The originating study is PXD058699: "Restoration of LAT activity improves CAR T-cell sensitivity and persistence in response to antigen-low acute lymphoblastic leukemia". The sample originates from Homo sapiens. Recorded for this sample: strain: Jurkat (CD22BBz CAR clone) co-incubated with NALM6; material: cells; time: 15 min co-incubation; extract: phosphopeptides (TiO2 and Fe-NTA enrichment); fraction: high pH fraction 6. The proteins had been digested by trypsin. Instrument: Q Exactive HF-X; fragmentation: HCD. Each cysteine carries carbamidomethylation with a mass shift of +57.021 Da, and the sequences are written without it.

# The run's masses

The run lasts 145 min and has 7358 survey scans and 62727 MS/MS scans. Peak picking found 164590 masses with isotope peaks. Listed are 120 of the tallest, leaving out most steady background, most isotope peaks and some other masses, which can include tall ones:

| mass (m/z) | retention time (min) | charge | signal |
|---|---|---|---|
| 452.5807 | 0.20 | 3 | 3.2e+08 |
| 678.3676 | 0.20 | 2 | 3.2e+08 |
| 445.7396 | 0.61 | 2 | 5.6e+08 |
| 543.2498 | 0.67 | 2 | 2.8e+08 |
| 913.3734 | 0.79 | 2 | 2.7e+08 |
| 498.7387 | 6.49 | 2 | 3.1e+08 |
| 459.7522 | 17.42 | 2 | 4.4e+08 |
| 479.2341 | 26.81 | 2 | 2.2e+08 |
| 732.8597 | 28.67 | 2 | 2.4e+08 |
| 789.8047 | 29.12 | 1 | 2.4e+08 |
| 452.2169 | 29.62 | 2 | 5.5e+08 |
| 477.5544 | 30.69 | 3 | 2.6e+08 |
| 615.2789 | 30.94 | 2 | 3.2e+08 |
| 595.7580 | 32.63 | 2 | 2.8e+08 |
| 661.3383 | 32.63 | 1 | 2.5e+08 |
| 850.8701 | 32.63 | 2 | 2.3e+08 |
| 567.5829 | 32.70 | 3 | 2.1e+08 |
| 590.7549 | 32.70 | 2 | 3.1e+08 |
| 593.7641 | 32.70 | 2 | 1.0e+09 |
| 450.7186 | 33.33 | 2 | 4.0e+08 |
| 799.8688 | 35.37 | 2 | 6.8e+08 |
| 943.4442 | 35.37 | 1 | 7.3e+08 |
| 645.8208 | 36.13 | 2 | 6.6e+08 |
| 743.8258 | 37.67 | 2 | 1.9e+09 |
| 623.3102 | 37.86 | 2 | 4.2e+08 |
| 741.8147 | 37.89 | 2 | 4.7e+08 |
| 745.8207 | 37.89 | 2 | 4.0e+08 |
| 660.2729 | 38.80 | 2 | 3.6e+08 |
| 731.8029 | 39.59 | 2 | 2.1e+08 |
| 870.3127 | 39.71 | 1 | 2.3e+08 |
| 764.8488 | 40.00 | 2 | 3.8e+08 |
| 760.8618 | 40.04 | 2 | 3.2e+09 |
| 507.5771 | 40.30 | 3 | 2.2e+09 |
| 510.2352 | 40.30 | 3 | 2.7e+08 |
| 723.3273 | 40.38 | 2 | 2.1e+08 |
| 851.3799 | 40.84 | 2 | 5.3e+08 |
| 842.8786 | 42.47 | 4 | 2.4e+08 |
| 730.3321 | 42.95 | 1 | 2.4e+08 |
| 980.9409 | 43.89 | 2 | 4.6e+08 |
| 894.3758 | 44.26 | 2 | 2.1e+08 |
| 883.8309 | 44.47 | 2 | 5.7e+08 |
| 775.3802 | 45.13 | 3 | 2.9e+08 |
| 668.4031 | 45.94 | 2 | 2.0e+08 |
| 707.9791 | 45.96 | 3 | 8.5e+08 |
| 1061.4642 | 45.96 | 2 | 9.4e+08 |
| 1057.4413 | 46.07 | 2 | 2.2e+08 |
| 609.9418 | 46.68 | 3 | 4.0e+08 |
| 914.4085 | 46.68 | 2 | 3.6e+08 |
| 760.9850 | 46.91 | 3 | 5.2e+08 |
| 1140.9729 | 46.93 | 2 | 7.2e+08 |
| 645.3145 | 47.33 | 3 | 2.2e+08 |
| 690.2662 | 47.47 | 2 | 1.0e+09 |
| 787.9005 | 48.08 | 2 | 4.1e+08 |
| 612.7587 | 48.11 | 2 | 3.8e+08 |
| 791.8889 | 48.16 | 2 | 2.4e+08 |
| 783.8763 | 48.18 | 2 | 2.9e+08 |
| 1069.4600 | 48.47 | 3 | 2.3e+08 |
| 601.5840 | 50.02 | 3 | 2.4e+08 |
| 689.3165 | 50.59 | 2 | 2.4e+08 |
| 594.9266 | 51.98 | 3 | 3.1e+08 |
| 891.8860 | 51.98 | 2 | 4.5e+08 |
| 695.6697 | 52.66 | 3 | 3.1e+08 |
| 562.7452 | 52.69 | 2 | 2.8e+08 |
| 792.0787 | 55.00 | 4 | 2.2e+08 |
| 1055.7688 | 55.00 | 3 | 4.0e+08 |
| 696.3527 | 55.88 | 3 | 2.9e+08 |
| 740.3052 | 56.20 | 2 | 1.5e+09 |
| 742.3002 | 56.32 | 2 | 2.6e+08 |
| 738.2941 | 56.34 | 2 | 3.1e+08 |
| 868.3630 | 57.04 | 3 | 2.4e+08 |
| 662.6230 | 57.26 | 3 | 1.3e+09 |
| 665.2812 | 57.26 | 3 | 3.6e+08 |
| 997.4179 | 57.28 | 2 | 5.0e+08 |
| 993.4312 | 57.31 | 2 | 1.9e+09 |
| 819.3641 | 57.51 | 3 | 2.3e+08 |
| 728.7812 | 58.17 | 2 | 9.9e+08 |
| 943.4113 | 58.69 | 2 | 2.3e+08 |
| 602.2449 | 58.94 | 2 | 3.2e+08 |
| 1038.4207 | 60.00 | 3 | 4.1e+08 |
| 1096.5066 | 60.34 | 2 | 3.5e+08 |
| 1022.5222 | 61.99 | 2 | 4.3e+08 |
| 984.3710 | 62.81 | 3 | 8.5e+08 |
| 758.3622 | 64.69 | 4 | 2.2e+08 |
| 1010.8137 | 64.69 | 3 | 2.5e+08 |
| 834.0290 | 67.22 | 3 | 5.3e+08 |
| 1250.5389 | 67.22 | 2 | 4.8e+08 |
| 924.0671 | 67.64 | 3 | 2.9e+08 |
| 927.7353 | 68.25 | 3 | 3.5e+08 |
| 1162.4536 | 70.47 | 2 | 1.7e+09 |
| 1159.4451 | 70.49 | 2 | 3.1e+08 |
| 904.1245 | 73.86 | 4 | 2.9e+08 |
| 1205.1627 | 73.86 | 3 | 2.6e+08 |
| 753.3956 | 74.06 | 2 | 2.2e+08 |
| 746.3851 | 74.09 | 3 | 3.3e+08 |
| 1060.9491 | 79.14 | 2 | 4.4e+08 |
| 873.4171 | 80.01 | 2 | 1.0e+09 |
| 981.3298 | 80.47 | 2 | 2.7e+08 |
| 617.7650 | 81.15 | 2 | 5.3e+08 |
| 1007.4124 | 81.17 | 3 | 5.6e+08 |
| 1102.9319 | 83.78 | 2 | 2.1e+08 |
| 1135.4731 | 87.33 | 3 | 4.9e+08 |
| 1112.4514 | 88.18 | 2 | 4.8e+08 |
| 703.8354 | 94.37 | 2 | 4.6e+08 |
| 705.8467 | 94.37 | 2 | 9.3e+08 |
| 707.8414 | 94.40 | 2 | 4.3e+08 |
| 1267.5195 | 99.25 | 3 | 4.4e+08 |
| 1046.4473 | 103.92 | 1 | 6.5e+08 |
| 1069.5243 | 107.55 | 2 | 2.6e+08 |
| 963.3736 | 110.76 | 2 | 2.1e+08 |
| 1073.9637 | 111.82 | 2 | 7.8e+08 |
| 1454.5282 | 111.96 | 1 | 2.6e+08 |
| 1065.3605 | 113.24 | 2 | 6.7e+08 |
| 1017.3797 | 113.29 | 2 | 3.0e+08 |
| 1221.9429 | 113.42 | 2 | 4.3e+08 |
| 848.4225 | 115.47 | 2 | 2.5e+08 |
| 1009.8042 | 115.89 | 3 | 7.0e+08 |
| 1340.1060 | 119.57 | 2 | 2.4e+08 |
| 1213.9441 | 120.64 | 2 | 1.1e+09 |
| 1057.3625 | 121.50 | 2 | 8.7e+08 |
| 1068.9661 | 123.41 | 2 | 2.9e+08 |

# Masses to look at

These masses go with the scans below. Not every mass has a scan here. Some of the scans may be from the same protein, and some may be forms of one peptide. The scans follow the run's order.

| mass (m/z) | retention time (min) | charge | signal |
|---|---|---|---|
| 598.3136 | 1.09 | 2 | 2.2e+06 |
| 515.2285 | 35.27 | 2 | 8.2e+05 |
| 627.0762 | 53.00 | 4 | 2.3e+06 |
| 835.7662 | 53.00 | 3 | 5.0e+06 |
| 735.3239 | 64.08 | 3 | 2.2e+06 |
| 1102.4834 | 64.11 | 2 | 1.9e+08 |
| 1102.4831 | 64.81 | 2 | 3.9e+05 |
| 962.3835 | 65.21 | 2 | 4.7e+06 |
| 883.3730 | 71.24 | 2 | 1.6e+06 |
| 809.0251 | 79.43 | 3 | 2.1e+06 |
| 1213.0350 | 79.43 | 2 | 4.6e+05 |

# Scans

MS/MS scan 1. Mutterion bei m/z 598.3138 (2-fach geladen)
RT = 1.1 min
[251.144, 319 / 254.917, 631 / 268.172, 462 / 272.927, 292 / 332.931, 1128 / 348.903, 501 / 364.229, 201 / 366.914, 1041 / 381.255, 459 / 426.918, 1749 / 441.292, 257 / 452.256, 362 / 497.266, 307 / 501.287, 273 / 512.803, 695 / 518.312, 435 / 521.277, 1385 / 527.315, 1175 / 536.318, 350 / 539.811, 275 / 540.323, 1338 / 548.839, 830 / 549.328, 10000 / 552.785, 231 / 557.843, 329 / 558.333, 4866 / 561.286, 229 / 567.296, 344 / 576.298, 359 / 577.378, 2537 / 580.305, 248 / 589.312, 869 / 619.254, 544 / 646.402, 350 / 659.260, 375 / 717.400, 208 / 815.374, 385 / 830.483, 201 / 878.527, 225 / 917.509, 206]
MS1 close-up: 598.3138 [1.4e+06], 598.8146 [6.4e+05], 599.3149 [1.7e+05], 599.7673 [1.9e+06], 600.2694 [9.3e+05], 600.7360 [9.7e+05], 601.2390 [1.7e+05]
Proposed sequence: TTSR(+6.02)S(+79.97)PVLSR(+6.02) (very high)
Peak labels:
268.17 → y2
381.26 → y3
577.38 → y5
497.27 → y8^2
452.26 → b4
619.25 → b5
815.37 → b7
251.14 → y2-NH3
364.23 → y3-NH3
646.40 → y6-H3PO4
521.28 → b5-H3PO4
717.40 → b7-H3PO4
830.48 → b8-H3PO4
917.51 → b9-H3PO4
549.33 → precursor-H3PO4^2
589.31 → precursor-H2O^2

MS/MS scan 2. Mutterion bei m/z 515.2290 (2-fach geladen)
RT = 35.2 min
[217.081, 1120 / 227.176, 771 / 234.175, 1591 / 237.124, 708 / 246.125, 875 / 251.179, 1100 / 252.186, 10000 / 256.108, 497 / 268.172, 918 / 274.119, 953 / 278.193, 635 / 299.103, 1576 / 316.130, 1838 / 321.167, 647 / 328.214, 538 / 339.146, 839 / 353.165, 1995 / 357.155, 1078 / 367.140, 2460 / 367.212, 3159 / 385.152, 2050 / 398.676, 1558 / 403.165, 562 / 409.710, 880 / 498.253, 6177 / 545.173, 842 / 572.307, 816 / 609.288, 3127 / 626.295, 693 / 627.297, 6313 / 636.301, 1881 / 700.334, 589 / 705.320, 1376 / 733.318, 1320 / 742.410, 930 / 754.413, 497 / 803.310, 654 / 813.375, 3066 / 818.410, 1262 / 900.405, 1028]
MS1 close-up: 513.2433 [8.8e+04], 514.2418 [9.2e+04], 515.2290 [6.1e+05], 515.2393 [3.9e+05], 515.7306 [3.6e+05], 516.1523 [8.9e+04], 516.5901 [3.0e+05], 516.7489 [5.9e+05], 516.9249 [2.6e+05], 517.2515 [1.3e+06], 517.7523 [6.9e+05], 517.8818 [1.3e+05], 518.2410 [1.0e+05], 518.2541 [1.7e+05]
Proposed sequence: ESWEMDTK(+4.03) (very high)
Peak labels:
252.19 → y2
367.21 → y3
498.25 → y4
627.30 → y5
813.38 → y6
900.41 → y7
217.08 → b2
403.17 → b3
234.18 → y2-H2O
609.29 → y5-H2O
398.68 → y6-NH3^2
385.15 → b3-H2O
246.13 → internal-SW-CO
256.11 → internal-SW-H2O
274.12 → internal-SW
316.13 → internal-WE

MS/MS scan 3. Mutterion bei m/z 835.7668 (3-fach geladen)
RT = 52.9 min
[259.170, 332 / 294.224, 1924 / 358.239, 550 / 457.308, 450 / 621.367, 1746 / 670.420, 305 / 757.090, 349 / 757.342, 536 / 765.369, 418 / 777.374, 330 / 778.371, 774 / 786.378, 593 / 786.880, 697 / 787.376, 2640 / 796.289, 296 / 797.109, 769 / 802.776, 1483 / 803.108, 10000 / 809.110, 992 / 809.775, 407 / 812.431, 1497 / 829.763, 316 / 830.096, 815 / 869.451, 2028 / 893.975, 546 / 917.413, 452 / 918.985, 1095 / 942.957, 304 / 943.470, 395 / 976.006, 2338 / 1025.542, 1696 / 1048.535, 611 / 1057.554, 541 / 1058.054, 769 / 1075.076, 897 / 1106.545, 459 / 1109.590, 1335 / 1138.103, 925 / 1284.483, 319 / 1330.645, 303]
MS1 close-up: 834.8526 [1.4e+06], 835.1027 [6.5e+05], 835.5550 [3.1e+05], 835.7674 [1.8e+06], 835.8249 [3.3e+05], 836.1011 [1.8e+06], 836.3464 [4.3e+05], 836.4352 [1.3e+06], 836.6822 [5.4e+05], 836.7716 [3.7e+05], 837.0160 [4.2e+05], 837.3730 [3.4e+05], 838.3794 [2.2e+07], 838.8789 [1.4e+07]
Proposed sequence: K(+4.03)GS(+79.97)VVNVNPTNTR(+6.02)PQSDTPEIR(+6.02) (very high)
Peak labels:
294.22 → y2
621.37 → y5
1048.54 → y9
812.43 → y14^2
869.45 → y15^2
918.99 → y16^2
976.01 → y17^2
1025.54 → y18^2
1075.08 → y19^2
942.96 → b17^2
1106.55 → b20^2
1109.59 → y20-H3PO4^2
1138.10 → y21-H3PO4^2
259.17 → b3-H3PO4
358.24 → b4-H3PO4
457.31 → b5-H3PO4
670.42 → b7-H3PO4
893.98 → b17-H3PO4^2
1057.55 → b20-H3PO4^2
803.11 → precursor-H3PO4^3
829.76 → precursor-H2O^3
830.10 → precursor-NH3^3
1058.05 → b20-H3PO4^2 iso1

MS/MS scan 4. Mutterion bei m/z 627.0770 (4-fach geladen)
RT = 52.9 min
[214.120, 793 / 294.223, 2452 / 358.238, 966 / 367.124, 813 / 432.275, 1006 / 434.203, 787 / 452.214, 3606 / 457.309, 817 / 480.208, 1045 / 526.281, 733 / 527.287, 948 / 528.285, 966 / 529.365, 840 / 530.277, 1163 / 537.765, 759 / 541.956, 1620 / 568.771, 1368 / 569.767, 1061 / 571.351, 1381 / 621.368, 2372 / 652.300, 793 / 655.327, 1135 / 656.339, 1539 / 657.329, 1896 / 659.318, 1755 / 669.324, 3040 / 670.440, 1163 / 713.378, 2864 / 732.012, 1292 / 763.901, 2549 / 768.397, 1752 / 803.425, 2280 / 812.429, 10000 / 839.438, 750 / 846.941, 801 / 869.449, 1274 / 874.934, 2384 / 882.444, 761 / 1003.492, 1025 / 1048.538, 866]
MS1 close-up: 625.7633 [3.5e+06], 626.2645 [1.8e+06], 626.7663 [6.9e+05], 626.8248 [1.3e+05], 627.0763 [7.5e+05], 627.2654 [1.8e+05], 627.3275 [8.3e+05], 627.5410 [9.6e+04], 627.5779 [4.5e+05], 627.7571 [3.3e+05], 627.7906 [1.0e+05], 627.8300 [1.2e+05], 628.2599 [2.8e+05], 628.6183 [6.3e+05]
The same neutral mass as scan 3, in a different charge state and at about the same time. The peaks in common include scan 3's y2, y5, y9, y14^2 and y15^2.
Proposed sequence: K(+4.03)GS(+79.97)VVNVNPTNTR(+6.02)PQSDTPEIR(+6.02) (high)
Peak labels:
294.22 → y2
621.37 → y5
1048.54 → y9
713.38 → y12^2
763.90 → y13^2
812.43 → y14^2
541.96 → y14^3
869.45 → y15^2
669.32 → b6
768.40 → b7
882.44 → b8
803.43 → y14-H2O^2
358.24 → b4-H3PO4
457.31 → b5-H3PO4
571.35 → b6-H3PO4
652.30 → b6-NH3
214.12 → internal-VN

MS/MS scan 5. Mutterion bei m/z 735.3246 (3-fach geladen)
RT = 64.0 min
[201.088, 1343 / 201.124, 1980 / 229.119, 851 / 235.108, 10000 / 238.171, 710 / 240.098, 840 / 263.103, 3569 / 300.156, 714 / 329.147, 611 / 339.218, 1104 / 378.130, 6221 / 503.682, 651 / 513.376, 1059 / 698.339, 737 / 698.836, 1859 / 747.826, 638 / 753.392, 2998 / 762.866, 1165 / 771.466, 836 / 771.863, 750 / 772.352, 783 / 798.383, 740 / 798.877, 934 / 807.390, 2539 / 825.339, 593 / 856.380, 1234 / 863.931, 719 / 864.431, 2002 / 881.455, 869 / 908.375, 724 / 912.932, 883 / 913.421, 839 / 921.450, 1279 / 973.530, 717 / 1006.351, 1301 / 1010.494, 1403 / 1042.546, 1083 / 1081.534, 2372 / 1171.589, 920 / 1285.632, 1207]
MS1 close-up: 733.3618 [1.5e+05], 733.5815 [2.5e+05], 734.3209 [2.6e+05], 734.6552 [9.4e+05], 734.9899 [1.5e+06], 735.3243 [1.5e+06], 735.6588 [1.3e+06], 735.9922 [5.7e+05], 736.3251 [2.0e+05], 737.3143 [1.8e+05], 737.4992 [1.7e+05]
Proposed sequence: NNEES(+79.97)PTATVAEQGEDITSK(+4.03) (moderate); else NNEESPT(+79.97)ATVAEQGEDITSK(+4.03) (very low)
Peak labels (best match):
238.17 → y2
339.22 → y3
753.39 → y7
881.46 → y8
1010.49 → y9
1081.53 → y10
864.43 → y8-NH3
825.34 → b8-H3PO4
1006.35 → b9-H2O
300.16 → internal-VAE
329.15 → internal-AEQ

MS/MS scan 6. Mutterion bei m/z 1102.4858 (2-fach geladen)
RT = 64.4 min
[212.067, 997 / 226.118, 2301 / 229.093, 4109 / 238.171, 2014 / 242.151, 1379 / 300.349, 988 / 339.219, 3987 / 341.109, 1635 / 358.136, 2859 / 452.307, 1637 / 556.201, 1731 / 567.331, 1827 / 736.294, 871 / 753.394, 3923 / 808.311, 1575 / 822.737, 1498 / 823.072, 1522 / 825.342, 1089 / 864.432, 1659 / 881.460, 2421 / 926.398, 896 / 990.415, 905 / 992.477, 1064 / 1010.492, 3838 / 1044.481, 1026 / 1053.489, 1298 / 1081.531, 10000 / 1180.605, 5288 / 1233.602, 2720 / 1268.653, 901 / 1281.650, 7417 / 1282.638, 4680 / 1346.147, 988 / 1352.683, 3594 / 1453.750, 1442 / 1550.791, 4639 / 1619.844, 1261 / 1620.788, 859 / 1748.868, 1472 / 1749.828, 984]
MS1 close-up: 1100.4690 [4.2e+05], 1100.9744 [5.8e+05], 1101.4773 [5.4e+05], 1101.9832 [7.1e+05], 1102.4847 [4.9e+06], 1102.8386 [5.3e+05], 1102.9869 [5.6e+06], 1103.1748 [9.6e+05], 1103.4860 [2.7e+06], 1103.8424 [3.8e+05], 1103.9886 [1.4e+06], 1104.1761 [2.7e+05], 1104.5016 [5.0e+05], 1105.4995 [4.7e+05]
Proposed sequence: NNEES(+79.97)PTATVAEQGEDITSK(+4.03) (very high)
Peak labels:
238.17 → y2
339.22 → y3
452.31 → y4
567.33 → y5
753.39 → y7
881.46 → y8
1010.49 → y9
1081.53 → y10
1180.61 → y11
1281.65 → y12
1352.68 → y13
1453.75 → y14
1550.79 → y15
229.09 → b2
358.14 → b3
864.43 → y8-NH3
992.48 → y9-H2O
1748.87 → y17-H3PO4
212.07 → b2-NH3
341.11 → b3-NH3
556.20 → b5-H3PO4
825.34 → b8-H3PO4
1053.49 → precursor-H3PO4^2

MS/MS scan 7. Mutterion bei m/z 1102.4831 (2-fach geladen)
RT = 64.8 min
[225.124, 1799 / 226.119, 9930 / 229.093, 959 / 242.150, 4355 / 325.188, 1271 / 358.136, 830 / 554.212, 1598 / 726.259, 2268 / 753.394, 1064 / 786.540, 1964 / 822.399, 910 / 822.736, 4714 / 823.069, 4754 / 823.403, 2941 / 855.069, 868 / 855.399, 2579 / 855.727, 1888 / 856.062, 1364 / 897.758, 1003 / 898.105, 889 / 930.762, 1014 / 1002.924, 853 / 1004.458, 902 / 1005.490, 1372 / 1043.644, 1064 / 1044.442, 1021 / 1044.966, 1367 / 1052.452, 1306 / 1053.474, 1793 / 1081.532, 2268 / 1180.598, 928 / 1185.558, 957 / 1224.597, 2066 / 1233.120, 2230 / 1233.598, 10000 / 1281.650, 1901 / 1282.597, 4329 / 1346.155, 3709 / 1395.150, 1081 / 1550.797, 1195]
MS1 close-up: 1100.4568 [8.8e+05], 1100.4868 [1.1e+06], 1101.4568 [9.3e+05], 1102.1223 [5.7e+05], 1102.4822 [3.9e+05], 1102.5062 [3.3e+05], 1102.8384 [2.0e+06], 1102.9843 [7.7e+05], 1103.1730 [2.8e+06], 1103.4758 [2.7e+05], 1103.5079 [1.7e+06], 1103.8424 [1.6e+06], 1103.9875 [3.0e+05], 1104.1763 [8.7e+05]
Same precursor as scan 6 and at about the same time. Shared peaks include that scan's b2, b3, y7, y10, y11, y12 and y15.
Proposed sequence: NNEES(+79.97)PTATVAEQGEDITSK(+4.03) (high)
Peak labels:
753.39 → y7
1081.53 → y10
1180.60 → y11
1281.65 → y12
1550.80 → y15
229.09 → b2
358.14 → b3

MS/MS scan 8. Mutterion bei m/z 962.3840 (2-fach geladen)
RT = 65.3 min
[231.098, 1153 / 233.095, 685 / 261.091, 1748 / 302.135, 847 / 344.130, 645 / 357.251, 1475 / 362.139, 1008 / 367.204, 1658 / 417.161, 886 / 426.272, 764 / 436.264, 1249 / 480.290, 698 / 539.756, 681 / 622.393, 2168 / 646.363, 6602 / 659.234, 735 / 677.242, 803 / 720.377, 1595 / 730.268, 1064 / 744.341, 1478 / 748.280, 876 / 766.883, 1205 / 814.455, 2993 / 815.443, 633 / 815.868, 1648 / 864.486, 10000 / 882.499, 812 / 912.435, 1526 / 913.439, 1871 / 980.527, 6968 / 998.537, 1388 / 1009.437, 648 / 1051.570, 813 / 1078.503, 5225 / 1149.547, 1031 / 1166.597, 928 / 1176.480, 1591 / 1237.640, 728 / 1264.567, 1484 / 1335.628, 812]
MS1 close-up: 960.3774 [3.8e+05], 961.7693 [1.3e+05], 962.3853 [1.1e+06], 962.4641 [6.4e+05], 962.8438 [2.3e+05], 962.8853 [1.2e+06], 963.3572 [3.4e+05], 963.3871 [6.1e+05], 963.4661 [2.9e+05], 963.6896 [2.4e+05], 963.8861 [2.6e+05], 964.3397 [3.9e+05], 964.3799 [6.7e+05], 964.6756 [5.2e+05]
Proposed sequence: METEADAPS(+79.97)PAPS(+79.97)LGER(+6.02) (very high)
Peak labels:
367.20 → y3
480.29 → y4
744.34 → y6
912.44 → y8
1176.48 → y10
261.09 → b2
362.14 → b3
677.24 → b6
748.28 → b7
646.36 → y6-H3PO4
814.46 → y8-H3PO4
1078.50 → y10-H3PO4
539.76 → y10-H3PO4^2
1149.55 → y11-H3PO4
1264.57 → y12-H3PO4
1335.63 → y13-H3PO4
344.13 → b3-H2O
659.23 → b6-H2O
730.27 → b7-H2O
233.10 → a2
231.10 → internal-ET
302.14 → internal-TEA
417.16 → internal-TEAD

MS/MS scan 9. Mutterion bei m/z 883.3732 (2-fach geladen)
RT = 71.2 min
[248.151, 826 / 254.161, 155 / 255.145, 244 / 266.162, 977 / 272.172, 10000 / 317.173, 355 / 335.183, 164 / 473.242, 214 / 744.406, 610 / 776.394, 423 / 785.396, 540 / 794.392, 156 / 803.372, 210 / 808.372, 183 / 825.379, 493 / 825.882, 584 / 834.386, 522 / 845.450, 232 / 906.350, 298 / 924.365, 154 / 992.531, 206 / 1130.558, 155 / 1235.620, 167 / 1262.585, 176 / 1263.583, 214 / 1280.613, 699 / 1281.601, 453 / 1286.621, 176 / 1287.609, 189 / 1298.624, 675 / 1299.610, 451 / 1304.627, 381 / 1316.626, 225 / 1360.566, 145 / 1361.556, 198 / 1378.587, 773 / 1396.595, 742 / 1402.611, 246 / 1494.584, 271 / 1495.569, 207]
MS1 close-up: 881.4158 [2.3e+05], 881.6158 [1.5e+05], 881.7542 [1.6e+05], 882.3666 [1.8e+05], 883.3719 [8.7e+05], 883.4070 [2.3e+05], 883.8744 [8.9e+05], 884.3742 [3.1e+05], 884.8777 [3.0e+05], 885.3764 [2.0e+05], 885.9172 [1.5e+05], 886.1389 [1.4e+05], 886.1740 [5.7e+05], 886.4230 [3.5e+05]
Proposed sequence: HKS(+79.97)SSS(+79.97)FTPFIDPR (very low); else HKS(+79.97)SS(+79.97)SFTPFIDPR (very low); else HKS(+79.97)S(+79.97)SSFTPFIDPR (very low)
Peak labels (best match):
272.17 → y2
744.41 → y6
845.45 → y7
992.53 → y8
266.16 → b2
1494.58 → b12
254.16 → y2-H2O
255.15 → y2-NH3
1235.62 → y11-H3PO4
1402.61 → y12-H3PO4
248.15 → b2-H2O
335.18 → b3-H3PO4
924.37 → b8-H3PO4
1361.56 → b11-H2O
1396.60 → b12-H3PO4
834.39 → precursor-H3PO4^2
473.24 → internal-PFID

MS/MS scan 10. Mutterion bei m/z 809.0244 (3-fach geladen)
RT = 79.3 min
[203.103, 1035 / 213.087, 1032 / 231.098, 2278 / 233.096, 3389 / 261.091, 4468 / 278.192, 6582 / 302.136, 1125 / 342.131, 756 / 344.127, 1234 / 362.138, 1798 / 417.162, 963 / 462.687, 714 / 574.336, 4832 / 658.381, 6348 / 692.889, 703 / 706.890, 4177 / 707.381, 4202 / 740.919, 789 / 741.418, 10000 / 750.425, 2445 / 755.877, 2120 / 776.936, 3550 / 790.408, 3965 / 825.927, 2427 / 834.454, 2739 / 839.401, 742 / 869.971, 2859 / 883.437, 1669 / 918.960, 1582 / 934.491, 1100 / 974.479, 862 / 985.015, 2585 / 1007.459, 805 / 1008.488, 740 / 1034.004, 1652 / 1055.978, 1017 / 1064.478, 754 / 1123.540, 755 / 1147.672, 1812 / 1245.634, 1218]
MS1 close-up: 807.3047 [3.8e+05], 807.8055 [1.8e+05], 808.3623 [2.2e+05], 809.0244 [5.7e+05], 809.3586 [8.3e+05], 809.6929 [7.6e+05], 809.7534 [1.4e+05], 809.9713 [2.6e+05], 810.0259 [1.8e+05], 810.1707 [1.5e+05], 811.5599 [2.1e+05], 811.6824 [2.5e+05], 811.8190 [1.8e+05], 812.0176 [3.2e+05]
Against scan 8, this peptide measures about 501.30 Da heavier. The peaks in common include scan 8's b2 and b3. Moved by the same mass: scan 8's y6 to 1245.63 (y10 here).
Proposed sequence: METEADAPS(+79.97)PAPS(+79.97)LGER(+6.02)LEPR(+6.02) (high)
Peak labels:
278.19 → y2
1245.63 → y10
707.38 → y12^2
839.40 → y14^2
261.09 → b2
362.14 → b3
1147.67 → y10-H3PO4
574.34 → y10-H3PO4^2
658.38 → y12-H3PO4^2
790.41 → y14-H3PO4^2
825.93 → y15-H3PO4^2
883.44 → y16-H3PO4^2
918.96 → y17-H3PO4^2
1034.00 → y19-H3PO4^2
344.13 → b3-H2O
233.10 → a2
203.10 → internal-ET-CO
213.09 → internal-ET-H2O
231.10 → internal-ET
302.14 → internal-TEA
417.16 → internal-TEAD

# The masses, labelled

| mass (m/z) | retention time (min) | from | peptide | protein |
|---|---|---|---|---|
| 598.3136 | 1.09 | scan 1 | TTSR(+6.02)S(+79.97)PVLSR(+6.02) | MAP4K4 |
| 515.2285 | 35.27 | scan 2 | ESWEMDTK(+4.03) | FKBP5 |
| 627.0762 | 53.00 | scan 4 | K(+4.03)GS(+79.97)VVNVNPTNTR(+6.02)PQSDTPEIR(+6.02) | MAP4K4 |
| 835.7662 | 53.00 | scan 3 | K(+4.03)GS(+79.97)VVNVNPTNTR(+6.02)PQSDTPEIR(+6.02) | MAP4K4 |
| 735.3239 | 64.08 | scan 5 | NNEES(+79.97)PTATVAEQGEDITSK(+4.03) (site uncertain) | FKBP5 |
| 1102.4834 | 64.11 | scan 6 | NNEES(+79.97)PTATVAEQGEDITSK(+4.03) | FKBP5 |
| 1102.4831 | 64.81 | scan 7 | NNEES(+79.97)PTATVAEQGEDITSK(+4.03) | FKBP5 |
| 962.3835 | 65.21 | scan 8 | METEADAPS(+79.97)PAPS(+79.97)LGER(+6.02) | CHD3 |
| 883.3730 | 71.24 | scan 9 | HKS(+79.97)SSS(+79.97)FTPFIDPR (site uncertain) | MAP4K4 |
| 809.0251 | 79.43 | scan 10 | METEADAPS(+79.97)PAPS(+79.97)LGER(+6.02)LEPR(+6.02) | CHD3 |
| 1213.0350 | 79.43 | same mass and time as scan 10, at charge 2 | METEADAPS(+79.97)PAPS(+79.97)LGER(+6.02)LEPR(+6.02) | CHD3 |

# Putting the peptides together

- Scans 1, 3, 4 and 9: 3 peptides of Mitogen-activated protein kinase kinase kinase kinase 4 (MAP4K4, O95819). These scans cover residues 627-636, 850-863 and 898-919 of its 1239 residues.
- Scans 2, 5, 6 and 7: 2 peptides of Peptidyl-prolyl cis-trans isomerase FKBP5 (FKBP5, Q13451). These scans cover residues 9-28 and 255-262 of its 457 residues.
- Scans 8 and 10: 2 peptides of Chromodomain-helicase-DNA-binding protein 3 (CHD3, Q12873). These scans cover residues 1593-1613 of its 2000 residues.